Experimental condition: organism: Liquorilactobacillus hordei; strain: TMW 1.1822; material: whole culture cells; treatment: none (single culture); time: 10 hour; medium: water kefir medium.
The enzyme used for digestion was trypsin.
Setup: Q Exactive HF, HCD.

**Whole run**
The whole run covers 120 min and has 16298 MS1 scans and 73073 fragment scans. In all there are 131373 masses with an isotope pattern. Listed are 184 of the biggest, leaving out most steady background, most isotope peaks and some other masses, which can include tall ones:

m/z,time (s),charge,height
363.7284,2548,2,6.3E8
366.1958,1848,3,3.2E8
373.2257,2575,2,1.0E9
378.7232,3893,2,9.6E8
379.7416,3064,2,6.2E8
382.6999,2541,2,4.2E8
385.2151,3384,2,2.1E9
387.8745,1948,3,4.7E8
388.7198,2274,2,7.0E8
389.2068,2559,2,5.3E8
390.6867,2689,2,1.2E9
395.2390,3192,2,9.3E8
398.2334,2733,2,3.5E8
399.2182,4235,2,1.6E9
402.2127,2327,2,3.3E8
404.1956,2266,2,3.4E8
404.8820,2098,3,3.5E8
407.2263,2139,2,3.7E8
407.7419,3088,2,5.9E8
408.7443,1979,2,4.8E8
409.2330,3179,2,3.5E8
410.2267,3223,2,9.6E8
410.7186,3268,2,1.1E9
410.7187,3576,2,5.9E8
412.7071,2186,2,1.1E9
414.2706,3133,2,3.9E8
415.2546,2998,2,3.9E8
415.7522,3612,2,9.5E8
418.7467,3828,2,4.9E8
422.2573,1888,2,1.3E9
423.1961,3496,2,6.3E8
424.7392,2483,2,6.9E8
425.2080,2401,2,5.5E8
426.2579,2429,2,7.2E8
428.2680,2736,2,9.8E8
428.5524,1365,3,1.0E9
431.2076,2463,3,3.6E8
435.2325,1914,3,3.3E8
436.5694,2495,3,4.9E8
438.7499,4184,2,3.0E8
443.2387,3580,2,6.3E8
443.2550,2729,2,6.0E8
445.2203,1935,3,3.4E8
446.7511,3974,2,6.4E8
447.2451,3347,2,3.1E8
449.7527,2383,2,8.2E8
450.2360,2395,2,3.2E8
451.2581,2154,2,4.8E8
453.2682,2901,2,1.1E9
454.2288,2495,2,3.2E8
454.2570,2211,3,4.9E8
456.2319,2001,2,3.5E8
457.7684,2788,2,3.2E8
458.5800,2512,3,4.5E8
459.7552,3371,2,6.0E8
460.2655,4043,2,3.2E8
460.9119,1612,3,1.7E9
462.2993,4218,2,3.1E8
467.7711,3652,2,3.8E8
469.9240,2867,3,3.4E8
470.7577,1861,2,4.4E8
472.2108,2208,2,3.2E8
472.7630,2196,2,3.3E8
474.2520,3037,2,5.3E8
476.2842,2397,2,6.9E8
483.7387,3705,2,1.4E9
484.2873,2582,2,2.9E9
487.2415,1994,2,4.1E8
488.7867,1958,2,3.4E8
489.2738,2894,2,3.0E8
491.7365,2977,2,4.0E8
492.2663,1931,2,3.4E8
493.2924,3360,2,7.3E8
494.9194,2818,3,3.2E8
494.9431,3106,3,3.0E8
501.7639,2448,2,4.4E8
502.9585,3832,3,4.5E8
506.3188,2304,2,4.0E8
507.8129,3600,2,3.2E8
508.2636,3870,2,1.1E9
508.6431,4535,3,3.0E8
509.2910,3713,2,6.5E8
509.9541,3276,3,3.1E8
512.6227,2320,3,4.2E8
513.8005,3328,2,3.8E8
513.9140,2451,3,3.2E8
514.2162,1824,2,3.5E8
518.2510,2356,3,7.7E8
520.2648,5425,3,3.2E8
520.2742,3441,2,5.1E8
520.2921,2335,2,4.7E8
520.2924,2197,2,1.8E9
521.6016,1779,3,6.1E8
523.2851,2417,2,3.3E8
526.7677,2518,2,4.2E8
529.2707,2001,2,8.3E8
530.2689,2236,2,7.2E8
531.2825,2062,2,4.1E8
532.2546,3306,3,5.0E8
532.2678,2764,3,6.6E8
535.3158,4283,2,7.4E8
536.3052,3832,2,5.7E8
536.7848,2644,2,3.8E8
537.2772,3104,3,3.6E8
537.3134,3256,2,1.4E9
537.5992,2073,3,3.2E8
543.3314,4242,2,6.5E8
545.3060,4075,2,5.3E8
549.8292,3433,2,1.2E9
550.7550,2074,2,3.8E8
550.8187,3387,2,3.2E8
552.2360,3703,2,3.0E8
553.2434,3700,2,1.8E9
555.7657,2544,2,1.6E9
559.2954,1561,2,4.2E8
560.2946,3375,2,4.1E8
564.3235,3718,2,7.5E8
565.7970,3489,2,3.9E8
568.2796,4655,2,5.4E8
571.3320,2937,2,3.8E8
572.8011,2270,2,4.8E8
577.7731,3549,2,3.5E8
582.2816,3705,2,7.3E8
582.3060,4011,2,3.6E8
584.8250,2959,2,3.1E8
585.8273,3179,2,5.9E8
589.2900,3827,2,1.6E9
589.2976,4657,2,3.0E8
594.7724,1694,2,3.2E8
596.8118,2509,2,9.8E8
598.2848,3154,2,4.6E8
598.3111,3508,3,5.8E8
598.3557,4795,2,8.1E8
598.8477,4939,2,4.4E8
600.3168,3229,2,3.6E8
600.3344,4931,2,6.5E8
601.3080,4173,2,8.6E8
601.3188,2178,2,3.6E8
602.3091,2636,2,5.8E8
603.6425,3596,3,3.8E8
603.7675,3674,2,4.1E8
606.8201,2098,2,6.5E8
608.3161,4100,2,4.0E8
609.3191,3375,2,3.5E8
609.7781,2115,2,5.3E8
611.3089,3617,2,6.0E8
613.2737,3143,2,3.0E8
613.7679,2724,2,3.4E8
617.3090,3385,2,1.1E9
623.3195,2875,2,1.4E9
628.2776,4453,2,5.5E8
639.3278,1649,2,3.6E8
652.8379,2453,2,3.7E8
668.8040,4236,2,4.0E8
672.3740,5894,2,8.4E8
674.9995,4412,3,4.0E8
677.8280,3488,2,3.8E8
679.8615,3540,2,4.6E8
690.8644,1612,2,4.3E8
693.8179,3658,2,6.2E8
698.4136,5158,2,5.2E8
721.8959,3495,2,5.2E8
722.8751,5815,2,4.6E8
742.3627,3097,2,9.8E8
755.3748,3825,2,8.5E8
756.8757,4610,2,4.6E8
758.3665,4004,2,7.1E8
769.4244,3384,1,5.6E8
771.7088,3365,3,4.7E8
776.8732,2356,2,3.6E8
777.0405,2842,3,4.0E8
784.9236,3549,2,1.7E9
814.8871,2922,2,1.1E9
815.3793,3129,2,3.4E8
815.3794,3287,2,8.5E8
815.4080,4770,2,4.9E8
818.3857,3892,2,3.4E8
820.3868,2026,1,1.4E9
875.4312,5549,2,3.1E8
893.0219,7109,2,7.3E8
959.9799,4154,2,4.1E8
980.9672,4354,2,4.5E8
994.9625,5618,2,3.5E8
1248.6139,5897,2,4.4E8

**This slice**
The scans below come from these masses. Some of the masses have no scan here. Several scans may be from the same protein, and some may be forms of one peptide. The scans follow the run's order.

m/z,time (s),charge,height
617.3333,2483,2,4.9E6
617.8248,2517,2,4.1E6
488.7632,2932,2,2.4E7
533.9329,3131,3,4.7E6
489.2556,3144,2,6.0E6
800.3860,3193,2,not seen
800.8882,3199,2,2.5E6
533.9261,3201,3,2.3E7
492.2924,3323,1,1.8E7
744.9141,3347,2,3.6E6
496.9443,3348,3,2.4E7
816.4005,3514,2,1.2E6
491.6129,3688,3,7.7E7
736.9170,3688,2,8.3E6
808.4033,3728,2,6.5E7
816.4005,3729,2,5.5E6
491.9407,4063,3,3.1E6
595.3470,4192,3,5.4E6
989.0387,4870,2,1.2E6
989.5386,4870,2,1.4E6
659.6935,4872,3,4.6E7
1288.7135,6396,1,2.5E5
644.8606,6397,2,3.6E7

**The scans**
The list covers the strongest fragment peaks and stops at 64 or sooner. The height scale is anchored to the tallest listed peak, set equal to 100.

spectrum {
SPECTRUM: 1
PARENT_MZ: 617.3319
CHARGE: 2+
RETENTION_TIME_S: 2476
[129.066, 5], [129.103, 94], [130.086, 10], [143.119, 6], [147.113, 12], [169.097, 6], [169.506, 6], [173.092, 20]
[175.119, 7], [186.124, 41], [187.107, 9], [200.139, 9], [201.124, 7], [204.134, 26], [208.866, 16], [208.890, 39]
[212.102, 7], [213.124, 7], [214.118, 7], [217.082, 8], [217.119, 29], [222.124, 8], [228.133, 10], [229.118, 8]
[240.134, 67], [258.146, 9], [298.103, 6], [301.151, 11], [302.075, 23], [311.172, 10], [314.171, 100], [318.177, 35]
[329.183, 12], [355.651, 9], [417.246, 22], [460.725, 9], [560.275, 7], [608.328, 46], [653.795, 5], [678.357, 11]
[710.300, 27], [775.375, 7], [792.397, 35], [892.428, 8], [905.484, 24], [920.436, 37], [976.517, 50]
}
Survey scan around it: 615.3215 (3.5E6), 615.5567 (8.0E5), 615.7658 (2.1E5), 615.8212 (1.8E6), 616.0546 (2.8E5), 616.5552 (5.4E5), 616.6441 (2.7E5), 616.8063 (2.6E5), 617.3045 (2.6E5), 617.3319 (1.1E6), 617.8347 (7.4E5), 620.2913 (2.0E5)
Peptide matches:
  EKALNNFVNGK, firm, 99%
Source protein: PTS sorbose transporter subunit IIB (BSQ49_12470, A0A3S6QSG2, Liquorilactobacillus hordei)
Fragment matches: 129.103: y1-H2O, 240.134: b2-H2O, 976.517: y9, 608.328: prec-H2O^2+, 186.124: y2-H2O, 792.397: y7, 318.177: y3, 204.134: y2, 905.484: y8, 417.246: y4, 329.183: b3, 147.113: y1, 678.357: y6, 301.151: y3-NH3, 311.172: b3-H2O, 130.086: y1-NH3, 228.133: internal-LN, 200.139: internal-KA, 258.146: b2, 187.107: y2-NH3, 214.118: internal-VN, 775.375: y7-NH3

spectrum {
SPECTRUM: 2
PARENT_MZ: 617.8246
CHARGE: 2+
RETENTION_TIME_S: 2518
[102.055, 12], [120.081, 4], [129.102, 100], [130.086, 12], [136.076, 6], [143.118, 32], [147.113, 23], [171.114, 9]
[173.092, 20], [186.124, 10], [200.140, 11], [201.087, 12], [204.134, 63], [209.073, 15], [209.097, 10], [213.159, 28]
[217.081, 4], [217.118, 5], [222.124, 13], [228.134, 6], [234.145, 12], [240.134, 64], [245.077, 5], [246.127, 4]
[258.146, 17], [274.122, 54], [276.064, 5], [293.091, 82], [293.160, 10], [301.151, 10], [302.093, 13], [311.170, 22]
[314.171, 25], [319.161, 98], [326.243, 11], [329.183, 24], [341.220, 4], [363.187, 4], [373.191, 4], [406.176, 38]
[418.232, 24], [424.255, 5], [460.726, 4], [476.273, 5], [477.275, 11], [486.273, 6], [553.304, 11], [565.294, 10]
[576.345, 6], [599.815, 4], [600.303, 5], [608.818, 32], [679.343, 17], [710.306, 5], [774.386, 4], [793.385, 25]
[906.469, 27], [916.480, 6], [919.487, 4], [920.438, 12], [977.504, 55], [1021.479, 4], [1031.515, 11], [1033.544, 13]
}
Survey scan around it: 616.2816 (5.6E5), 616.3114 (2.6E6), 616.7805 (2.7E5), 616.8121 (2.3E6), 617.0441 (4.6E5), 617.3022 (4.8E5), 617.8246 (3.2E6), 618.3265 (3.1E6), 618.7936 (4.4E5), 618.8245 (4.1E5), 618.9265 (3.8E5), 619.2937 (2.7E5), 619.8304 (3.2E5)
Relative to scan 1, the neutral mass is about 0.99 Da heavier. The peaks in common include that scan's b2, b3, y1 and y2. Moved by the same mass: that scan's y3 to 319.161, y4 to 418.232, y6 to 679.343, y7 to 793.385, y8 to 906.469.
Peptide matches:
  EKALNNFVN[+0.9840]GK, firm, 99%
Source protein: PTS sorbose transporter subunit IIB (BSQ49_12470, A0A3S6QSG2, Liquorilactobacillus hordei)
Fragment matches: 129.102: y1-H2O, 319.161: y3, 240.134: b2-H2O, 204.134: y2, 977.504: y9, 608.818: prec-H2O^2+, 906.469: y8, 793.385: y7, 329.183: b3, 418.232: y4, 147.113: y1, 311.170: b3-H2O, 679.343: y6, 258.146: b2, 130.086: y1-NH3, 102.055: a1, 1031.515: b9, 200.140: internal-KA, 553.304: y10^2+, 186.124: y2-H2O, 565.294: y5, 301.151: y3-H2O, 228.134: internal-LN, 916.480: b8, 424.255: b4-H2O, 120.081: immonium F

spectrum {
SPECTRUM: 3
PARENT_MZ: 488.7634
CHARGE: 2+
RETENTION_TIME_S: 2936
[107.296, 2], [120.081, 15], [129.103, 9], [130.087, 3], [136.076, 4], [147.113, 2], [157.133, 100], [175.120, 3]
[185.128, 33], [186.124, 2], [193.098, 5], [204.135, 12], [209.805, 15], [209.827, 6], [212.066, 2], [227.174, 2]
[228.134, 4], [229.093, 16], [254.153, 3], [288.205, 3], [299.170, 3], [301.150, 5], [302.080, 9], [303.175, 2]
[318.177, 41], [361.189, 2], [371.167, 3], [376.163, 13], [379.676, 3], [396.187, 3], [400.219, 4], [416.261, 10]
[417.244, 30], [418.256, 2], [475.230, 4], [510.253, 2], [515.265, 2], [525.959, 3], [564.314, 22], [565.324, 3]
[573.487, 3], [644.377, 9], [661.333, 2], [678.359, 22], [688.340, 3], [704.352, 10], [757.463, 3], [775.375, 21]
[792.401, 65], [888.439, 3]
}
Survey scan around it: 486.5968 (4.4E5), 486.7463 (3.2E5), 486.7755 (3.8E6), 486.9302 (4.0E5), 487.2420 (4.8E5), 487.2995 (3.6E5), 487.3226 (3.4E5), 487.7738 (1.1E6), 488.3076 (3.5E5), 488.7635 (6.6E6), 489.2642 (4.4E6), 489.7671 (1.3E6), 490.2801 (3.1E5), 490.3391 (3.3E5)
Against scan 1, the neutral mass is about 257.14 Da lighter. Shared peaks include that scan's y1, y2, y3, y4, y6 and y7.
Peptide matches:
  ALNNFVNGK, firm, 99%
Source protein: PTS sorbose transporter subunit IIB (BSQ49_12470, A0A3S6QSG2, Liquorilactobacillus hordei)
Fragment matches: 157.133: a2, 792.401: y7, 318.177: y3, 185.128: b2, 417.244: y4, 564.314: y5, 678.359: y6, 775.375: y7-NH3, 229.093: internal-NN, 120.081: immonium F, 376.163: internal-NNF, 204.135: y2, 129.103: y1-H2O, 301.150: y3-NH3, 228.134: internal-LN, 400.219: y4-NH3, 475.230: internal-NNFV, 299.170: b3, 396.187: b4-NH3, 130.087: y1-NH3, 186.124: y2-H2O, 361.189: internal-NFV, 661.333: y6-NH3, 147.113: y1

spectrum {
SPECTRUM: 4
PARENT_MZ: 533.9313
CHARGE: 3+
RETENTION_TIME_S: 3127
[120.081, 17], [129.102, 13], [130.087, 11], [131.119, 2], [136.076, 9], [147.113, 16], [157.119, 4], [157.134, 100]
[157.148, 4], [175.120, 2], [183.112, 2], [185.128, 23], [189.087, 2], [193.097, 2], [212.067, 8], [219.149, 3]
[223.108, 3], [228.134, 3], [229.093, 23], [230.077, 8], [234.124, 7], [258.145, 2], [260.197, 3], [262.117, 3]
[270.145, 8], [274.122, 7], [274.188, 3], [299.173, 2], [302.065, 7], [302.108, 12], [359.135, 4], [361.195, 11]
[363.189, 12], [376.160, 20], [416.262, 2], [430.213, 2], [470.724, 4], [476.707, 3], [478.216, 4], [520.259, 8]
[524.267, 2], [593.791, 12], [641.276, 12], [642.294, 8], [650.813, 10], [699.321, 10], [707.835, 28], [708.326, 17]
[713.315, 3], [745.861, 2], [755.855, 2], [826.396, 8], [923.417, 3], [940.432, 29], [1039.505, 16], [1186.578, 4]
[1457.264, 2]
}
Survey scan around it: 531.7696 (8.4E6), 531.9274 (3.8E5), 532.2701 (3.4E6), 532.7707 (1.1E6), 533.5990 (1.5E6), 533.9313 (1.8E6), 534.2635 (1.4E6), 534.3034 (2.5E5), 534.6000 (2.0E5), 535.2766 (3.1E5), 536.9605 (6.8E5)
Peptide matches:
  ALNNFVNGKYDSEK selected as M+1, firm, 99%
Source protein: PTS sorbose transporter subunit IIB (BSQ49_12470, A0A3S6QSG2, Liquorilactobacillus hordei)
Fragment matches: 157.134: a2, 940.432: y8, 707.835: y12^2+, 229.093: internal-NN, 185.128: b2, 376.160: internal-NNF, 120.081: immonium F, 1039.505: y9, 147.113: y1, 129.102: y1-H2O, 641.276: y5, 363.189: y3, 593.791: y10^2+, 130.087: y1-NH3, 699.321: y12-NH3^2+, 650.813: y11^2+, 136.076: immonium Y, 642.294: y11-NH3^2+, 520.259: y9^2+, 826.396: y7, 234.124: internal-NF-CO, 478.216: y4, 1186.578: y10, 470.724: y8^2+, 923.417: y8-NH3, 262.117: internal-NF, 228.134: internal-LN, 755.855: y13-NH3^2+, 258.145: y2-H2O, 299.173: b3

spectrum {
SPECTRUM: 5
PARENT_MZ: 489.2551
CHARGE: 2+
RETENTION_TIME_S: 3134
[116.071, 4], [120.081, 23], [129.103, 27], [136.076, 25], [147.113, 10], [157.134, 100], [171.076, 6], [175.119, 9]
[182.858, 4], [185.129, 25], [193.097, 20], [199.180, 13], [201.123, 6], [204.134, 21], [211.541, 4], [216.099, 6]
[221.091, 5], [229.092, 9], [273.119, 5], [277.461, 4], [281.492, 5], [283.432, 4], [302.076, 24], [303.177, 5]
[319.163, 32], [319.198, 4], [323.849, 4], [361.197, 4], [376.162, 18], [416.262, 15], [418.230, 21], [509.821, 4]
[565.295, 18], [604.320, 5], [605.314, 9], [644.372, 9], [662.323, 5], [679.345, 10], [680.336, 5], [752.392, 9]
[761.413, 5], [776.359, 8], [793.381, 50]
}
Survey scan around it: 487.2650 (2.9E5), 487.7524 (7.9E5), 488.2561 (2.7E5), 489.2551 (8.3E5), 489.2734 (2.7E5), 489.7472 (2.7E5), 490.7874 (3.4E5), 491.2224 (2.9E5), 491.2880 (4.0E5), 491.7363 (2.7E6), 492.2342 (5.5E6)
Compared with scan 3, this peptide measures about 0.98 Da heavier. The peaks in common include that scan's b2, y1 and y2. Shifted by that mass: scan 3's y3 to 319.163, y4 to 418.230, y5 to 565.295, y6 to 679.345, y7 to 793.381.
Peptide matches:
  ALNNFVN[+0.9840]GK, firm, 99%
Source protein: PTS sorbose transporter subunit IIB (BSQ49_12470, A0A3S6QSG2, Liquorilactobacillus hordei)
Fragment matches: 157.134: a2, 793.381: y7, 319.163: y3, 129.103: y1-H2O, 185.129: b2, 120.081: immonium F, 418.230: y4, 204.134: y2, 376.162: internal-NNF, 565.295: y5, 147.113: y1, 679.345: y6, 229.092: internal-NN, 776.359: y7-NH3, 662.323: y6-NH3

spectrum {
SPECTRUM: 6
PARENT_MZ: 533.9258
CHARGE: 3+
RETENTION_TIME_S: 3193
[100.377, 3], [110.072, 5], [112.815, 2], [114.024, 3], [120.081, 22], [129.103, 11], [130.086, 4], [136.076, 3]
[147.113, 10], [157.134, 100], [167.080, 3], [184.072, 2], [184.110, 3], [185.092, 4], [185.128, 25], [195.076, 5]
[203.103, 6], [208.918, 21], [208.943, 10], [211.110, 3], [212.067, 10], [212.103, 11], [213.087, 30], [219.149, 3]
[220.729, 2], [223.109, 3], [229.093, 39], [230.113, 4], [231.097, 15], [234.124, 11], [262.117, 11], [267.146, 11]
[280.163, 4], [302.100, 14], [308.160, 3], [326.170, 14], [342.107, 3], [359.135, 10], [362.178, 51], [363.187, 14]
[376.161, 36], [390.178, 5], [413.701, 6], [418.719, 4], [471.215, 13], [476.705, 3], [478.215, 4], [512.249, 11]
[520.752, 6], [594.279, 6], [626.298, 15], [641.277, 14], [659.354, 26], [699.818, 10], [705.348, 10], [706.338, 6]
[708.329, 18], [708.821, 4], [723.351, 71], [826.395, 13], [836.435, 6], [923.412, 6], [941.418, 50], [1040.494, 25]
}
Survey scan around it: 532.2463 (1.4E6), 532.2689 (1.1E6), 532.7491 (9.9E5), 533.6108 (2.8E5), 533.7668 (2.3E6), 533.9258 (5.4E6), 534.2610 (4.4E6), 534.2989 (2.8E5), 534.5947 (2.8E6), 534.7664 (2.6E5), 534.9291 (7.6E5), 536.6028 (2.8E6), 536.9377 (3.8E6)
Relative to scan 5, this peptide measures about 622.26 Da heavier. Shared peaks include scan 5's b2 and y1. Moved by the same mass: that scan's y2 to 826.395 (y7 here), y3 to 941.418 (y8 here), y4 to 1040.494 (y9 here).
Peptide matches:
  ALNNFVN[+0.9840]GKYDSEK, firm, 99%
Source protein: PTS sorbose transporter subunit IIB (BSQ49_12470, A0A3S6QSG2, Liquorilactobacillus hordei)
Fragment matches: 157.134: a2, 941.418: y8, 229.093: internal-NN, 376.161: internal-NNF, 659.354: b6, 1040.494: y9, 185.128: b2, 120.081: immonium F, 708.329: y12^2+, 231.097: y4-NH3^2+, 641.277: y5, 363.187: y3, 826.395: y7, 471.215: y8^2+, 129.103: y1-H2O, 262.117: internal-NF, 234.124: internal-NF-CO, 699.818: y12-NH3^2+, 147.113: y1, 413.701: y7^2+, 594.279: y10^2+, 520.752: y9^2+, 923.412: y8-H2O, 478.215: y4, 130.086: y1-NH3, 136.076: immonium Y

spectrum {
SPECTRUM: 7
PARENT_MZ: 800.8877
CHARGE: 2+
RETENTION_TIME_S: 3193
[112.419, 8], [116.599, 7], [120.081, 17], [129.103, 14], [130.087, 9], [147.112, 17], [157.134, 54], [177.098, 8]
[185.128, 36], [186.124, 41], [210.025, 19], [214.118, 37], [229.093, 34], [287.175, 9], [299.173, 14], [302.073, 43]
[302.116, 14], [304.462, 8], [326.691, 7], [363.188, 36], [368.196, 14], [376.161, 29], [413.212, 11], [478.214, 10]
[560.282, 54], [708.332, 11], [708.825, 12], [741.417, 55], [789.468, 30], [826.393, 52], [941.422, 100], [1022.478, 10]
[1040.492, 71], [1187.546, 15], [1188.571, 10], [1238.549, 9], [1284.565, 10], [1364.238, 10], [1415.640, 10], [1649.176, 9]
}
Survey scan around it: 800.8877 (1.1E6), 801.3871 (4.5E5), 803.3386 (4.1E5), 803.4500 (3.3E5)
Peptide matches:
  ALNNFVN[+0.9840]GKYDSEK selected as M+1, good, 90%
Source protein: PTS sorbose transporter subunit IIB (BSQ49_12470, A0A3S6QSG2, Liquorilactobacillus hordei)
Fragment matches: 941.422: y8, 1040.492: y9, 560.282: b5, 157.134: a2, 826.393: y7, 186.124: internal-GK, 363.188: y3, 185.128: b2, 229.093: internal-NN, 376.161: internal-NNF, 120.081: immonium F, 147.112: y1, 1187.546: y10, 129.103: y1-H2O, 299.173: b3, 708.332: y12^2+, 413.212: b4, 478.214: y4, 1284.565: y11-NH3, 1415.640: y12, 1022.478: y9-H2O, 130.087: y1-NH3

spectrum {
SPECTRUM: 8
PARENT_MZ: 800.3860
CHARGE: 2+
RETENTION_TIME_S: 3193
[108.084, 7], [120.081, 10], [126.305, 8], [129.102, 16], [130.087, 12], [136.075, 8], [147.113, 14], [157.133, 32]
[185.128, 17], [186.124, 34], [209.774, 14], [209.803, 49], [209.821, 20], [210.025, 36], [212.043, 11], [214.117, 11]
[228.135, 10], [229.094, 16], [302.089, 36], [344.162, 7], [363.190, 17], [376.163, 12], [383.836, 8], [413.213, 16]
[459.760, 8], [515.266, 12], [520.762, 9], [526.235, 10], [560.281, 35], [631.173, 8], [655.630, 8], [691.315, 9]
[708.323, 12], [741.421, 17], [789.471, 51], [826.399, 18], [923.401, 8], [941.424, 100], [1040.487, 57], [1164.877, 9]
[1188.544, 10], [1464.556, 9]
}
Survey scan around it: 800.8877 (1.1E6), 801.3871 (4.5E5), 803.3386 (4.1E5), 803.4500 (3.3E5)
Same neutral mass as scan 6, in a different charge state and at about the same time. Shared peaks include scan 6's b2, y1, y3, y7, y8, y9 and y12^2+.
Peptide matches:
  ALNNFVN[+0.9840]GKYDSEK, firm, 99%
Source protein: PTS sorbose transporter subunit IIB (BSQ49_12470, A0A3S6QSG2, Liquorilactobacillus hordei)
Fragment matches: 941.424: y8, 1040.487: y9, 560.281: b5, 186.124: internal-GK, 157.133: a2, 826.399: y7, 363.190: y3, 185.128: b2, 229.094: internal-NN, 129.102: y1-H2O, 413.213: b4, 147.113: y1, 130.087: y1-NH3, 708.323: y12^2+, 376.163: internal-NNF, 228.135: internal-LN, 120.081: immonium F, 923.401: y8-H2O, 136.075: immonium Y

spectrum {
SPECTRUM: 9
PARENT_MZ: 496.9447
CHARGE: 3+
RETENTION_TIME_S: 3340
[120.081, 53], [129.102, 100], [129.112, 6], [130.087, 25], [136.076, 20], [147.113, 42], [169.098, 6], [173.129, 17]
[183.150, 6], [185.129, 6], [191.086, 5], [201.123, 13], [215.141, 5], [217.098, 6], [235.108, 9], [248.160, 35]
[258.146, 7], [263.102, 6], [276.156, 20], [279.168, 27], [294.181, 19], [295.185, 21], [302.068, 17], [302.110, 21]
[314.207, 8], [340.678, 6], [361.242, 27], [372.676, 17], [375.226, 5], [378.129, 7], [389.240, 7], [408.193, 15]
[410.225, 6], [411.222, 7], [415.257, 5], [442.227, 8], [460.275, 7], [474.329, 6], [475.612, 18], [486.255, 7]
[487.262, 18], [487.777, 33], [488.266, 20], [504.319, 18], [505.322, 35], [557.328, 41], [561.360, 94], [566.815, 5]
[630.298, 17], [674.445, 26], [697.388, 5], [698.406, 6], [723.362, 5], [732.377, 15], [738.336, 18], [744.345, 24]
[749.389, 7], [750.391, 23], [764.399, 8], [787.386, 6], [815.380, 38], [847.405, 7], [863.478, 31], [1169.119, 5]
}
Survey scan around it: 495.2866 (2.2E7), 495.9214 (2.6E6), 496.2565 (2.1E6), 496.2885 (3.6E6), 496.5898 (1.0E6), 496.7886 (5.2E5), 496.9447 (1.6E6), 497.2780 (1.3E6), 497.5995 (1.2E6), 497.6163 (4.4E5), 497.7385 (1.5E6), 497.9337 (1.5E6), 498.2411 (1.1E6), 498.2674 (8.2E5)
Peptide matches:
  M[+15.9949]ARPTGNAISIITK, firm, 99%
Source protein: PTS sorbose transporter subunit IIB (BSQ49_12470, A0A3S6QSG2, Liquorilactobacillus hordei)
Fragment matches: 129.102: y1-H2O, 561.360: y5, 147.113: y1, 815.380: b8, 248.160: y2, 361.242: y3, 674.445: y6, 130.087: y1-NH3, 744.345: b7, 475.612: prec-CH4SO^3+, 372.676: b7^2+, 630.298: b6, 408.193: b8^2+, 314.207: internal-ISI, 474.329: y4, 129.112: immonium R, 787.386: a8, 415.257: internal-SIIT, 191.086: a2

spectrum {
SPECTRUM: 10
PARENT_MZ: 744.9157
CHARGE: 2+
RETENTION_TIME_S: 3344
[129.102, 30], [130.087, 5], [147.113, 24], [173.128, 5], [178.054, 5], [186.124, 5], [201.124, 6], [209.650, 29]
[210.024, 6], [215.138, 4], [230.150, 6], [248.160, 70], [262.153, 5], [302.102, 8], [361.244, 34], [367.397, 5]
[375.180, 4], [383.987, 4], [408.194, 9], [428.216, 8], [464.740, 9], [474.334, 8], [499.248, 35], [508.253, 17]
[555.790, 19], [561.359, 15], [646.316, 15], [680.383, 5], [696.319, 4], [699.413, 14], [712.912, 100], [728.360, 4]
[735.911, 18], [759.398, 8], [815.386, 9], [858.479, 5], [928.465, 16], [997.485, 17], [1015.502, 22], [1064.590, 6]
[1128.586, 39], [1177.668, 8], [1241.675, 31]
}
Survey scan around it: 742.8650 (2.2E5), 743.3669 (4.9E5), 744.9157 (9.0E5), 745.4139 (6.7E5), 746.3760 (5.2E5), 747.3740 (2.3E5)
The same neutral mass as scan 9, at another charge and at about the same time. The peaks in common include scan 9's b8, b8^2+, y1, y2, y3, y4 and y5.
Peptide matches:
  M[+15.9949]ARPTGNAISIITK, firm, 99%
Source protein: PTS sorbose transporter subunit IIB (BSQ49_12470, A0A3S6QSG2, Liquorilactobacillus hordei)
Fragment matches: 712.912: prec-CH4SO^2+, 248.160: y2, 1128.586: b11, 499.248: b10-H2O^2+, 361.244: y3, 1241.675: b12, 129.102: y1-H2O, 147.113: y1, 1015.502: b10, 555.790: b11-H2O^2+, 735.911: prec-H2O^2+, 508.253: b10^2+, 997.485: b10-H2O, 928.465: b9, 561.359: y5, 408.194: b8^2+, 815.386: b8, 464.740: b9^2+, 474.334: y4, 1177.668: b12-CH4SO, 230.150: y2-H2O, 201.124: internal-IS, 1064.590: b11-CH4SO, 130.087: y1-NH3, 173.128: internal-IS-CO, 215.138: internal-IT, 375.180: b3

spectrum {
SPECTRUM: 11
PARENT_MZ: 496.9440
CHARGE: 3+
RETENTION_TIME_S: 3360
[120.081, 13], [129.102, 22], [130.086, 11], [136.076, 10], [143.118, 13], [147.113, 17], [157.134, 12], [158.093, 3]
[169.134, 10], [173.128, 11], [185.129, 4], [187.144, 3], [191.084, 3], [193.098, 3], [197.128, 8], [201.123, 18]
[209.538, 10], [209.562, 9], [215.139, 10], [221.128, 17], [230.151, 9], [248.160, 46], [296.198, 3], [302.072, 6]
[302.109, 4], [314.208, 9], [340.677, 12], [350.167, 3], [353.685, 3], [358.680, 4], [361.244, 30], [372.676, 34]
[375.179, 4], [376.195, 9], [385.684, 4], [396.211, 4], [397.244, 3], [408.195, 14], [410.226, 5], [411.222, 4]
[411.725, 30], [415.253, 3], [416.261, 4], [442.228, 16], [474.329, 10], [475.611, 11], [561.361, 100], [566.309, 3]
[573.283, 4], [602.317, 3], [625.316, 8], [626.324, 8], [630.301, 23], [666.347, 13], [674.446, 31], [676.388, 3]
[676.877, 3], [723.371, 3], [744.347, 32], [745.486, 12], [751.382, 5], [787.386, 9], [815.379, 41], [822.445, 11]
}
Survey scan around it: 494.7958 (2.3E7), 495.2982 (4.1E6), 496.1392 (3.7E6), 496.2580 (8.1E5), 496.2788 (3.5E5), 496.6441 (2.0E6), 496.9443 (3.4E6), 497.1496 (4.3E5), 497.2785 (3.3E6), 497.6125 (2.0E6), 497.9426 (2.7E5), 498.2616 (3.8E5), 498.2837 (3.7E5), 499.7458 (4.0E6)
The same precursor as scan 9 and at about the same time. The peaks in common include that scan's b8, b8^2+, y1, y2, y3, y4, y5 and y6.
Peptide matches:
  M[+15.9949]ARPTGNAISIITK, firm, 99%
Source protein: PTS sorbose transporter subunit IIB (BSQ49_12470, A0A3S6QSG2, Liquorilactobacillus hordei)
Fragment matches: 561.361: y5, 248.160: y2, 815.379: b8, 372.676: b7^2+, 744.347: b7, 674.446: y6, 361.244: y3, 630.301: b6, 129.102: y1-H2O, 201.123: internal-IS, 147.113: y1, 408.195: b8^2+, 745.486: y7, 157.134: internal-AI-CO, 173.128: internal-IS-CO, 475.611: prec-CH4SO^3+, 130.086: y1-NH3, 215.139: internal-IT, 474.329: y4, 230.151: y2-H2O, 787.386: a8, 314.208: internal-ISI, 197.128: internal-IT-H2O, 751.382: b8-CH4SO, 185.129: internal-AI, 573.283: b5, 375.179: b3, 296.198: internal-ISI-H2O, 191.084: a2, 415.253: internal-SIIT, 187.144: internal-IT-CO, 566.309: b6-CH4SO

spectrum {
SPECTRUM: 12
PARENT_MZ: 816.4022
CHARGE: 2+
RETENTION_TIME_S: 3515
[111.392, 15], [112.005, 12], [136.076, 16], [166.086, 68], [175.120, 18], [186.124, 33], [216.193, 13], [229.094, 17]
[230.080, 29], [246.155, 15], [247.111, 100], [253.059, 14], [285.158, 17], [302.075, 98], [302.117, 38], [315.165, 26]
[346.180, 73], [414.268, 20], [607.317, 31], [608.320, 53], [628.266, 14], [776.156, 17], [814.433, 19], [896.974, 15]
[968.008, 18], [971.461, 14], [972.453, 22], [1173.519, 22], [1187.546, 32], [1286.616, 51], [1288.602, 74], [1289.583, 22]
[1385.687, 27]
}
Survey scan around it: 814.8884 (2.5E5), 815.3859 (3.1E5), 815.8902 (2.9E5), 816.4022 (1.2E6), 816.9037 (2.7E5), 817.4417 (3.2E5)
Peptide matches:
  VM[+15.9949]VIDDETANNPVAK, good, 90%
Source protein: PTS sorbose transporter subunit IIB (BSQ49_12470, A0A3S6QSG2, Liquorilactobacillus hordei)
Fragment matches: 247.111: b2, 346.180: b3, 1286.616: y12, 1385.687: y13, 972.453: b9-H2O, 1173.519: y11, 414.268: y4, 814.433: y8

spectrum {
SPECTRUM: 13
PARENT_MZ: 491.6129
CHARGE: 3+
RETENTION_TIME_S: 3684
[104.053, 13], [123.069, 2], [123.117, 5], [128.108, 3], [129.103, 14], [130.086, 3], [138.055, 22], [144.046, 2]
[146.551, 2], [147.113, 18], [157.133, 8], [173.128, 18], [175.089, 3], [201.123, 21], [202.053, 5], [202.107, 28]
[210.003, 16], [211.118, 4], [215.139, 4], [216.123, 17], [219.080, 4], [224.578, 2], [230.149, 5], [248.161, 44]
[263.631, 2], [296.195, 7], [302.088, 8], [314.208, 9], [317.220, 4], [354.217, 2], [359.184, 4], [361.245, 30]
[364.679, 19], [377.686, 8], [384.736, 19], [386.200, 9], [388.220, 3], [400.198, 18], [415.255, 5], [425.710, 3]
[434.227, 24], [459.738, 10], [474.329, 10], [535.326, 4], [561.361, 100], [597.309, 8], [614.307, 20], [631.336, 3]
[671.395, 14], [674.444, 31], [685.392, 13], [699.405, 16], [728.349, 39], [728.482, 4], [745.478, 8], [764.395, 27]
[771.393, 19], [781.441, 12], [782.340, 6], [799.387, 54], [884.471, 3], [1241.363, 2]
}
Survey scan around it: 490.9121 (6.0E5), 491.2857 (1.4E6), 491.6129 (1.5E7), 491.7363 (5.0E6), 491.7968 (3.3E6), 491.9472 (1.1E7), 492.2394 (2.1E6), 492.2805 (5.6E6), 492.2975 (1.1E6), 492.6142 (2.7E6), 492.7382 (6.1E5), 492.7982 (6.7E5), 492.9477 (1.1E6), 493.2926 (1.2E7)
Against scan 11, the neutral mass is about 15.99 Da lighter. The peaks in common include scan 11's y1, y2, y3, y4, y5, y6 and y7. Moved by the same mass, divided by the ion's charge: scan 11's b3 to 359.184, b6 to 614.307, b7 to 728.349, b7^2+ to 364.679, b8 to 799.387.
Peptide matches:
  MARPTGNAISIITK, firm, 99%
Source protein: PTS sorbose transporter subunit IIB (BSQ49_12470, A0A3S6QSG2, Liquorilactobacillus hordei)
Fragment matches: 561.361: y5, 799.387: b8, 248.161: y2, 728.349: b7, 674.444: y6, 361.245: y3, 201.123: internal-IS, 614.307: b6, 364.679: b7^2+, 771.393: a8, 400.198: b8^2+, 173.128: internal-IS-CO, 147.113: y1, 129.103: y1-H2O, 671.395: y13^2+, 104.053: immonium M, 474.329: y4, 314.208: internal-ISI, 386.200: internal-NAIS, 745.478: y7, 296.195: internal-ISI-H2O, 230.149: y2-H2O, 415.255: internal-SIIT, 359.184: b3, 215.139: internal-IT, 175.089: a2, 130.086: y1-NH3

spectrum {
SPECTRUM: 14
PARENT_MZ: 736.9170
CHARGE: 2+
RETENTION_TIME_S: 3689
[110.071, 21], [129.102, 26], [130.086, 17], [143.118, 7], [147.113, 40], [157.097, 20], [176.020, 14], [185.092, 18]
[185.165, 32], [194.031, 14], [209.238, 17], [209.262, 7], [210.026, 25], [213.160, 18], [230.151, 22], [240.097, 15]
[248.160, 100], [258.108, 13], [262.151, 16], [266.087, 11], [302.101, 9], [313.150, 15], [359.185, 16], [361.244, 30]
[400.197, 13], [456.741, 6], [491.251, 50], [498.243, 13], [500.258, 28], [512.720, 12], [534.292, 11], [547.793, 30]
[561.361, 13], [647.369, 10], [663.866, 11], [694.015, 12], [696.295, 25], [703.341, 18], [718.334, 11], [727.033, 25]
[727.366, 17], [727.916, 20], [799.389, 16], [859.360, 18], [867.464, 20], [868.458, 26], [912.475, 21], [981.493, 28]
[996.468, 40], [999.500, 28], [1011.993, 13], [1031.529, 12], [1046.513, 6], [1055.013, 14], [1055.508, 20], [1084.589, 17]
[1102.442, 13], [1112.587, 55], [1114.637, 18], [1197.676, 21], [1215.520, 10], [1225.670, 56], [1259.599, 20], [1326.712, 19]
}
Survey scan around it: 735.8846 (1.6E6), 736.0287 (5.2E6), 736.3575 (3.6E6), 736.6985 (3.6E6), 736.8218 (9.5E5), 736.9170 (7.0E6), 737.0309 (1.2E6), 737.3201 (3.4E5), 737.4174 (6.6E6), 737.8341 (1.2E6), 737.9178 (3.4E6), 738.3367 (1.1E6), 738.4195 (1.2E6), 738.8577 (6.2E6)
The same neutral mass as scan 13, in a different charge state and at about the same time. Shared peaks include that scan's b3, b8, b8^2+, y1, y2, y3 and y5.
Peptide matches:
  MARPTGNAISIITK, firm, 99%
Source protein: PTS sorbose transporter subunit IIB (BSQ49_12470, A0A3S6QSG2, Liquorilactobacillus hordei)
Fragment matches: 248.160: y2, 1225.670: b12, 1112.587: b11, 491.251: b10-H2O^2+, 147.113: y1, 547.793: b11-H2O^2+, 361.244: y3, 500.258: b10^2+, 981.493: b10-H2O, 999.500: b10, 129.102: y1-H2O, 230.151: y2-H2O, 912.475: b9, 1197.676: a12, 727.916: prec-H2O^2+, 1326.712: b13, 1114.637: y11, 1084.589: a11, 130.086: y1-NH3, 359.185: b3, 799.389: b8, 561.361: y5, 400.197: b8^2+, 663.866: b13^2+, 456.741: b9^2+
Another precursor seems to contribute: EQLDQYGDFDSR, charge 2, m/z 736.82; its peaks: 258.108: b2, 262.151: y2, 696.295: y6, 859.360: y7, 1102.442: y9, 1215.520: y10

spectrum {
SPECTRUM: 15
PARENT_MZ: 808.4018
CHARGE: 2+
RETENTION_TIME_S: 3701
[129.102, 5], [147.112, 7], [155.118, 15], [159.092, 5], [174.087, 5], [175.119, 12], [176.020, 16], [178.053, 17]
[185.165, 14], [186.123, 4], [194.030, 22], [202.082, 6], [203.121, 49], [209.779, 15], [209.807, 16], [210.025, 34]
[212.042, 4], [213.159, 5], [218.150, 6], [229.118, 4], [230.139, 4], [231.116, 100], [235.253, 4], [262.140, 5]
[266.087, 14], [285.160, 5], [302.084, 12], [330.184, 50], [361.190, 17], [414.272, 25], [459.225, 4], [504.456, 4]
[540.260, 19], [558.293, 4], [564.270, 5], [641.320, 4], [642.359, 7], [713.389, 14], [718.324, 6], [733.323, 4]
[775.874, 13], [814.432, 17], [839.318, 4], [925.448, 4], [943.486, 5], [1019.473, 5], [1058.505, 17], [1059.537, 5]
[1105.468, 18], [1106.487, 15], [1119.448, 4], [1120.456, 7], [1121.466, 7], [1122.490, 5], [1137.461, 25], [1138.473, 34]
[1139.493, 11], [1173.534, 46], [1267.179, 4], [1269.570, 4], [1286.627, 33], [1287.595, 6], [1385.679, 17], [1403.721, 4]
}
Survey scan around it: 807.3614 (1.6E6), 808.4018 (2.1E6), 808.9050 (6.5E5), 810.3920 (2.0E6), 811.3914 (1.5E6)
Compared with scan 12, the neutral mass is about 16.00 Da lighter. The peaks in common include that scan's y4, y8, y11, y12 and y13. Moved by the same mass: that scan's b2 to 231.116, b3 to 330.184.
Peptide matches:
  VMVIDDETANNPVAK, firm, 99%
Source protein: PTS sorbose transporter subunit IIB (BSQ49_12470, A0A3S6QSG2, Liquorilactobacillus hordei)
Fragment matches: 231.116: b2, 330.184: b3, 203.121: a2, 1173.534: y11, 1286.627: y12, 414.272: y4, 1058.505: y10, 1385.679: y13, 814.432: y8, 713.389: y7, 185.165: internal-VI-CO, 147.112: y1, 642.359: y6, 218.150: y2, 943.486: y9, 129.102: y1-H2O, 213.159: internal-VI, 229.118: internal-ID, 558.293: b5, 459.225: internal-MVID

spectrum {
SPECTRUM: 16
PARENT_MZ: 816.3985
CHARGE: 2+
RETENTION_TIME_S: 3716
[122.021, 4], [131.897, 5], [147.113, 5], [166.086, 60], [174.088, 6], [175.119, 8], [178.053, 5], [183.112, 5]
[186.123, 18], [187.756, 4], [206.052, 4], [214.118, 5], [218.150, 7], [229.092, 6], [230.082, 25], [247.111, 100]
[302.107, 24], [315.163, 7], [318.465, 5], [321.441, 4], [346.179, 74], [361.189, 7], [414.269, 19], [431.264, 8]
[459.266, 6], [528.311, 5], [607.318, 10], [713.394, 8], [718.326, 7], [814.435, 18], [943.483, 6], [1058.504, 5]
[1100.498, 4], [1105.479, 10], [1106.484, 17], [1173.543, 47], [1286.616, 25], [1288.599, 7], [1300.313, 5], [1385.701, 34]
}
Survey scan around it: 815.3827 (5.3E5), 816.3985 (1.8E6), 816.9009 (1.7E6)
The same precursor as scan 12, but 3 min later. The peaks in common include scan 12's b2, b3, y4, y8, y11, y12 and y13.
Peptide matches:
  VM[+15.9949]VIDDETANNPVAK, firm, 99%
Source protein: PTS sorbose transporter subunit IIB (BSQ49_12470, A0A3S6QSG2, Liquorilactobacillus hordei)
Fragment matches: 247.111: b2, 346.179: b3, 1173.543: y11, 1385.701: y13, 1286.616: y12, 414.269: y4, 814.435: y8, 713.394: y7, 218.150: y2, 943.483: y9, 459.266: b4, 229.092: internal-NN, 183.112: b2-CH4SO, 1058.504: y10, 147.113: y1, 528.311: y5

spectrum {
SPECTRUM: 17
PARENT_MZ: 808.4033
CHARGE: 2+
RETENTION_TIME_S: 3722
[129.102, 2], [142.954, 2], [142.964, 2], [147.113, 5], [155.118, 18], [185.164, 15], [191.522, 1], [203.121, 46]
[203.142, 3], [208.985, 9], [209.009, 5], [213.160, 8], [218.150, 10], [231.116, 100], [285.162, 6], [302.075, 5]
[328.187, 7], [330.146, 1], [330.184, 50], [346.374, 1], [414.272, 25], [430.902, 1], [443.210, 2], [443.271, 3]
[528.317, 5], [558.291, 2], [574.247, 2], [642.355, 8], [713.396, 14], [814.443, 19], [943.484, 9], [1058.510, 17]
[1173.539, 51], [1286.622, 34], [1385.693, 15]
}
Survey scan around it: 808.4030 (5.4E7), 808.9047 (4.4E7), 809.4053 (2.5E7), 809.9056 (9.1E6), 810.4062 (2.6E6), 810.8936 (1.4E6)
The same precursor as scan 15 and at about the same time. The peaks in common include scan 15's y6, y7, y8, y9, y10, y11, y12 and y13.
Peptide matches:
  VMVIDDETANNPVAK, firm, 99%
Source protein: PTS sorbose transporter subunit IIB (BSQ49_12470, A0A3S6QSG2, Liquorilactobacillus hordei)
Fragment matches: 231.116: b2, 1173.539: y11, 330.184: b3, 203.121: a2, 1286.622: y12, 414.272: y4, 814.443: y8, 1058.510: y10, 185.164: internal-VI-CO, 1385.693: y13, 713.396: y7, 218.150: y2, 943.484: y9, 213.160: internal-VI, 642.355: y6, 328.187: internal-VID, 147.113: y1, 528.317: y5, 443.271: b4, 443.210: internal-VIDD, 558.291: b5, 129.102: y1-H2O

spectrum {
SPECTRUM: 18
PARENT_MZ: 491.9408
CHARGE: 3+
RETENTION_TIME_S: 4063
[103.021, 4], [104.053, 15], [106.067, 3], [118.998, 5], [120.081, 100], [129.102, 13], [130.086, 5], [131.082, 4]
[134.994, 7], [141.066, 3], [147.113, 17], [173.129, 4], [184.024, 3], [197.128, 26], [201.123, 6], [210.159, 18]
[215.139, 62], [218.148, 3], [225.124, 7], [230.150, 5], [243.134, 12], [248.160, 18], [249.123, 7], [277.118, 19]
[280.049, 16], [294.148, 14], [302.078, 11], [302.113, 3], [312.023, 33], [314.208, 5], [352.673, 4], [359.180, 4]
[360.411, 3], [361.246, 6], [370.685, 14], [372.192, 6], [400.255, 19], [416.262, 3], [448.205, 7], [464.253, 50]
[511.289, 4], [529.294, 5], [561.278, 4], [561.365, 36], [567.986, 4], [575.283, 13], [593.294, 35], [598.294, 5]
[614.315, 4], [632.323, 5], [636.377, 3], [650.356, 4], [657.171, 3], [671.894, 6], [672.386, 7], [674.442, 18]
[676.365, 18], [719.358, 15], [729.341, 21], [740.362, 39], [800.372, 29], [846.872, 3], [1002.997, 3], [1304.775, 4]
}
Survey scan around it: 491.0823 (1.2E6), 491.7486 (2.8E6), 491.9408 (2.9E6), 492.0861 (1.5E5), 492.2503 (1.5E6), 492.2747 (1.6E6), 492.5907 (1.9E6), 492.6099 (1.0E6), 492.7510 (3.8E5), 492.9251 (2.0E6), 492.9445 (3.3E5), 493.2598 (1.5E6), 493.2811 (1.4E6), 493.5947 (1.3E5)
Relative to scan 14, the neutral mass is about 0.98 Da heavier. Shared peaks include scan 14's b3, y1, y2, y3 and y5. Shifted by that mass: scan 14's b8 to 800.372.
Peptide matches:
  MARPTGN[+0.9840]AISIITK, firm, 99%
Source protein: PTS sorbose transporter subunit IIB (BSQ49_12470, A0A3S6QSG2, Liquorilactobacillus hordei)
Fragment matches: 561.365: y5, 800.372: b8, 729.341: b7, 674.442: y6, 248.160: y2, 147.113: y1, 104.053: immonium M, 129.102: y1-H2O, 361.246: y3, 671.894: y13^2+, 230.150: y2-H2O, 314.208: internal-ISI, 130.086: y1-NH3, 614.315: b6, 359.180: b3, 636.377: y12^2+

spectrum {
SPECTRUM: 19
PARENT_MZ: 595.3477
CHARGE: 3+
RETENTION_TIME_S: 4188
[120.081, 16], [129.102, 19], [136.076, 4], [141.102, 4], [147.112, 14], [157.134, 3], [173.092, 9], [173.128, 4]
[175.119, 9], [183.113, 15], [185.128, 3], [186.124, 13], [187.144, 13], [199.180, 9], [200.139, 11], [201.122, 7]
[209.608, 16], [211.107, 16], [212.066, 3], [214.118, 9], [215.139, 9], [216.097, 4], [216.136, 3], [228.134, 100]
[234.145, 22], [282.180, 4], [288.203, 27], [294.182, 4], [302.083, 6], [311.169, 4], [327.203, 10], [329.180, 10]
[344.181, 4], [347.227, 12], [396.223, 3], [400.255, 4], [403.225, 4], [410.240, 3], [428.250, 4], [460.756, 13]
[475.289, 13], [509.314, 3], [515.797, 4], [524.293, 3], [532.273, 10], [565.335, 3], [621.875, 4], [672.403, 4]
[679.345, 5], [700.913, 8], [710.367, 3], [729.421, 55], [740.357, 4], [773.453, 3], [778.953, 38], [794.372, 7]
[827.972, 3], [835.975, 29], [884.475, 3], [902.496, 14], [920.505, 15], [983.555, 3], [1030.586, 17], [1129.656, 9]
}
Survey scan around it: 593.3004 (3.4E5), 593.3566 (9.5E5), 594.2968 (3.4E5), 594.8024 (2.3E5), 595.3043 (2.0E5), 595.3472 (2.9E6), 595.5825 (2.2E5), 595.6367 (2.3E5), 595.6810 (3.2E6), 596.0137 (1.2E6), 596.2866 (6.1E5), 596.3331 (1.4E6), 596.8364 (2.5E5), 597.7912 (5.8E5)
Peptide matches:
  INVGGTIVKENAIQISK, firm, 99%
Source protein: PTS sorbose transporter subunit IIB (BSQ49_12470, A0A3S6QSG2, Liquorilactobacillus hordei)
Fragment matches: 228.134: b2, 729.421: y14^2+, 778.953: y15^2+, 835.975: y16^2+, 234.145: y2, 129.102: y1-H2O, 1030.586: y9, 211.107: b2-NH3, 183.113: internal-IS-H2O, 902.496: y8, 147.112: y1, 475.289: y4, 187.144: internal-TI-CO, 186.124: internal-NV-CO, 347.227: y3, 200.139: a2, 329.180: internal-QIS, 327.203: b3, 214.118: internal-NV, 1129.656: y10, 215.139: internal-TI, 700.913: y13^2+, 201.122: internal-IS, 311.169: internal-QIS-H2O, 173.128: internal-IS-CO, 515.797: y9^2+, 672.403: y12^2+, 216.097: internal-GGT, 621.875: y11^2+, 773.453: y7, 185.128: internal-AI, 157.134: internal-AI-CO, 884.475: y8-H2O, 565.335: y10^2+, 216.136: y2-H2O

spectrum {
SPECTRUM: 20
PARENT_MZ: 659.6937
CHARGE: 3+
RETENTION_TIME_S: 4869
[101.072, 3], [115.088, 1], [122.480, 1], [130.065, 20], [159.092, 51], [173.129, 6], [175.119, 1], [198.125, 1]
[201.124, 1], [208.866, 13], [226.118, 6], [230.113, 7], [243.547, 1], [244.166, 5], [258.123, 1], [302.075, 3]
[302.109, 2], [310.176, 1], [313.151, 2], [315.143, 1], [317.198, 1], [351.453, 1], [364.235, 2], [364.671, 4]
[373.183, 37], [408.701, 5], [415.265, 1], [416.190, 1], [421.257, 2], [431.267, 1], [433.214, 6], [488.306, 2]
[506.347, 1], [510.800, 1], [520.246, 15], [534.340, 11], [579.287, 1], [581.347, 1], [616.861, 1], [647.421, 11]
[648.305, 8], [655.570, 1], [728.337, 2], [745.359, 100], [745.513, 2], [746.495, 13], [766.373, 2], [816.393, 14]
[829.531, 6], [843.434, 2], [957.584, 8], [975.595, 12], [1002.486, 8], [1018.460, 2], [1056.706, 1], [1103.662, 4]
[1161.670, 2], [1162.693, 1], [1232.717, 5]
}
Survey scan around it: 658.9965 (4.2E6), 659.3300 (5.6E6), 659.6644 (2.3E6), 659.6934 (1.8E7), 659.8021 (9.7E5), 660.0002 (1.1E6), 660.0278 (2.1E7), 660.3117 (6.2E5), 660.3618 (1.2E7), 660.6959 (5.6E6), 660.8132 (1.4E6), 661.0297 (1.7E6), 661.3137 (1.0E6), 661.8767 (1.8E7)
Peptide matches:
  LLHGIIVTQWAPQSGSNR, firm, 99%
Source protein: PTS sorbose transporter subunit IIB (BSQ49_12470, A0A3S6QSG2, Liquorilactobacillus hordei)
Fragment matches: 745.359: y7, 159.092: immonium W, 373.183: y7^2+, 520.246: y5, 816.393: y8, 746.495: b7, 975.595: b9, 647.421: b6, 534.340: b5, 648.305: y6, 1002.486: y9, 957.584: b9-H2O, 230.113: internal-TQ, 226.118: internal-PQ, 433.214: y4, 173.129: internal-VT-CO, 829.531: b8-H2O, 1232.717: b11, 408.701: y8^2+, 364.671: y7-NH3^2+, 101.072: immonium Q, 421.257: b4, 364.235: b3, 728.337: y7-NH3, 1161.670: b10, 488.306: b9^2+, 313.151: internal-PQS, 175.119: y1, 506.347: a5, 258.123: internal-WA, 201.124: internal-VT, 315.143: internal-QW, 415.265: b8-H2O^2+, 416.190: y4-NH3, 616.861: b11^2+, 581.347: b10^2+, 198.125: internal-PQ-CO

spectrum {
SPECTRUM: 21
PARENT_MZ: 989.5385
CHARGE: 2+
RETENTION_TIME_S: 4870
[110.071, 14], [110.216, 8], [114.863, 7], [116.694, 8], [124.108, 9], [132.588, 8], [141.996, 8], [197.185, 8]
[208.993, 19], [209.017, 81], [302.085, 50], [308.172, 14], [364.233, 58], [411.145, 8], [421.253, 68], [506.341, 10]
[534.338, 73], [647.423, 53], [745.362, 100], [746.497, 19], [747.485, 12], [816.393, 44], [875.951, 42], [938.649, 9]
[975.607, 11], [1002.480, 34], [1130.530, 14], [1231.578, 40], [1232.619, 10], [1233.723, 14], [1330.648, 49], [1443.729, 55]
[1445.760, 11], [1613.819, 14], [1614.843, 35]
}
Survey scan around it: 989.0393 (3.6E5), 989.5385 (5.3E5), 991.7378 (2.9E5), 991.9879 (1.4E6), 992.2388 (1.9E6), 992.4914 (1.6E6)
Peptide matches:
  LLHGIIVTQWAPQSGSNR selected as M+1, firm, 99%
Source protein: PTS sorbose transporter subunit IIB (BSQ49_12470, A0A3S6QSG2, Liquorilactobacillus hordei)
Fragment matches: 745.362: y7, 534.338: b5, 421.253: b4, 364.233: b3, 1443.729: y13, 647.423: b6, 1330.648: y12, 816.393: y8, 875.951: y16^2+, 1231.578: y11, 1002.480: y9, 746.497: b7, 1130.530: y10, 308.172: internal-LHG, 110.071: immonium H, 506.341: a5

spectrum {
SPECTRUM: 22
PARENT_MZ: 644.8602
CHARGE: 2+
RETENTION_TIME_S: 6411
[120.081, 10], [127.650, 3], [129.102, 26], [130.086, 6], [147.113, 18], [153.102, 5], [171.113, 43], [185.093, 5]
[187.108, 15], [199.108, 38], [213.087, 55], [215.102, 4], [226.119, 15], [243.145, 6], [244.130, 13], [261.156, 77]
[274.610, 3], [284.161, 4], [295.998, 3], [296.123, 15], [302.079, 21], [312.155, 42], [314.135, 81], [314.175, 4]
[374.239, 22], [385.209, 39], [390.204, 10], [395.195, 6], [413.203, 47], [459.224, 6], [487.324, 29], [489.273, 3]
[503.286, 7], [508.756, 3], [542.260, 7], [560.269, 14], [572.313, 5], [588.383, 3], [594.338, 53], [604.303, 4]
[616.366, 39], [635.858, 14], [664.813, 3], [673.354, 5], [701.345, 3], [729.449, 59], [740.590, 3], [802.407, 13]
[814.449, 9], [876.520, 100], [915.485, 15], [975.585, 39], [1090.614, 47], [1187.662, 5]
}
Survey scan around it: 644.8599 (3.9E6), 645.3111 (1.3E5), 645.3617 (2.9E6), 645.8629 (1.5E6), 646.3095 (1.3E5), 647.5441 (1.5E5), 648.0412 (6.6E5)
Peptide matches:
  TPDVFLELINK, firm, 99%
Source protein: PTS sorbose transporter subunit IIB (BSQ49_12470, A0A3S6QSG2, Liquorilactobacillus hordei)
Fragment matches: 876.520: y7, 314.135: b3, 261.156: y2, 729.449: y6, 213.087: internal-PD, 594.338: y10^2+, 1090.614: y9, 413.203: b4, 171.113: a2, 312.155: internal-PDV, 975.585: y8, 616.366: y5, 385.209: a4, 199.108: b2, 487.324: y4, 129.102: y1-H2O, 374.239: y3, 147.113: y1, 915.485: b8, 187.108: internal-DV-CO, 296.123: b3-H2O, 635.858: prec-H2O^2+, 560.269: b5, 802.407: b7, 244.130: y2-NH3, 120.081: immonium F, 390.204: internal-FLE, 542.260: b5-H2O, 503.286: internal-FLEL, 130.086: y1-NH3, 459.224: internal-PDVF, 243.145: y2-H2O, 395.195: b4-H2O, 185.093: internal-PD-CO, 673.354: b6, 1187.662: y10, 215.102: internal-DV, 701.345: internal-PDVFLE, 489.273: internal-VFLE

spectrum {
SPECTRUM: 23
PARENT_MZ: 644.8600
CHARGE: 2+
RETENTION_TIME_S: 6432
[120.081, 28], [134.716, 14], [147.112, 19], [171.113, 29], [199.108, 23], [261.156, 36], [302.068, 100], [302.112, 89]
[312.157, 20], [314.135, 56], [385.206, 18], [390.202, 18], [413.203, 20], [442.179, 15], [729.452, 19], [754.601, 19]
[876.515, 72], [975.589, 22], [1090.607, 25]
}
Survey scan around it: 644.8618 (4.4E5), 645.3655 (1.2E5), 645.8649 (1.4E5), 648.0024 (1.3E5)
Same precursor as scan 22 and at about the same time. The peaks in common include scan 22's b3, b4, y1, y2, y6, y7, y8 and y9.
Peptide matches:
  TPDVFLELINK, firm, 99%
Source protein: PTS sorbose transporter subunit IIB (BSQ49_12470, A0A3S6QSG2, Liquorilactobacillus hordei)
Fragment matches: 876.515: y7, 314.135: b3, 261.156: y2, 171.113: a2, 120.081: immonium F, 1090.607: y9, 199.108: b2, 975.589: y8, 312.157: internal-PDV, 413.203: b4, 147.112: y1, 729.452: y6, 385.206: a4, 390.202: internal-FLE

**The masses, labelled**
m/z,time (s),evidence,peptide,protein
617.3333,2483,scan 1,EKALNNFVNGK,PTS sorbose transporter subunit IIB (A0A3S6QSG2)
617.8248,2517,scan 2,EKALNNFVN[+0.9840]GK,PTS sorbose transporter subunit IIB (A0A3S6QSG2)
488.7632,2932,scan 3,ALNNFVNGK,PTS sorbose transporter subunit IIB (A0A3S6QSG2)
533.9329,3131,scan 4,ALNNFVNGKYDSEK selected as M+1,PTS sorbose transporter subunit IIB (A0A3S6QSG2)
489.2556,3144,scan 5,ALNNFVN[+0.9840]GK,PTS sorbose transporter subunit IIB (A0A3S6QSG2)
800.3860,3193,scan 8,ALNNFVN[+0.9840]GKYDSEK,PTS sorbose transporter subunit IIB (A0A3S6QSG2)
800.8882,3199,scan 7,ALNNFVN[+0.9840]GKYDSEK selected as M+1,PTS sorbose transporter subunit IIB (A0A3S6QSG2)
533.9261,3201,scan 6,ALNNFVN[+0.9840]GKYDSEK,PTS sorbose transporter subunit IIB (A0A3S6QSG2)
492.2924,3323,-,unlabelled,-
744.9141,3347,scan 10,M[+15.9949]ARPTGNAISIITK,PTS sorbose transporter subunit IIB (A0A3S6QSG2)
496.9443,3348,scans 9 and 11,M[+15.9949]ARPTGNAISIITK,PTS sorbose transporter subunit IIB (A0A3S6QSG2)
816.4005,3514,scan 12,VM[+15.9949]VIDDETANNPVAK,PTS sorbose transporter subunit IIB (A0A3S6QSG2)
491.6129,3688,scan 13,MARPTGNAISIITK,PTS sorbose transporter subunit IIB (A0A3S6QSG2)
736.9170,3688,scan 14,MARPTGNAISIITK,PTS sorbose transporter subunit IIB (A0A3S6QSG2)
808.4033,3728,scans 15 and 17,VMVIDDETANNPVAK,PTS sorbose transporter subunit IIB (A0A3S6QSG2)
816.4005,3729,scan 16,VM[+15.9949]VIDDETANNPVAK,PTS sorbose transporter subunit IIB (A0A3S6QSG2)
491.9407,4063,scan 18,MARPTGN[+0.9840]AISIITK,PTS sorbose transporter subunit IIB (A0A3S6QSG2)
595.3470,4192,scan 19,INVGGTIVKENAIQISK,PTS sorbose transporter subunit IIB (A0A3S6QSG2)
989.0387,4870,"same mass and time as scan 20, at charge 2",LLHGIIVTQWAPQSGSNR,PTS sorbose transporter subunit IIB (A0A3S6QSG2)
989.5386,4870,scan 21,LLHGIIVTQWAPQSGSNR selected as M+1,PTS sorbose transporter subunit IIB (A0A3S6QSG2)
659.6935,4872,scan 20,LLHGIIVTQWAPQSGSNR,PTS sorbose transporter subunit IIB (A0A3S6QSG2)
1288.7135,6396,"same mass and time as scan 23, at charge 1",TPDVFLELINK,PTS sorbose transporter subunit IIB (A0A3S6QSG2)
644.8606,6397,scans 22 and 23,TPDVFLELINK,PTS sorbose transporter subunit IIB (A0A3S6QSG2)

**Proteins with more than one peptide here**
- Scans 1, 2, 3, 4, 5, 6, 7, 8, 9, 10, 11, 12, 13, 14, 15, 16, 17, 18, 19, 20, 21, 22 and 23: 8 peptides of PTS sorbose transporter subunit IIB (BSQ49_12470, A0A3S6QSG2, Liquorilactobacillus hordei). These scans cover residues 12-44, 49-78, 85-95 and 102-118 of its 163 residues.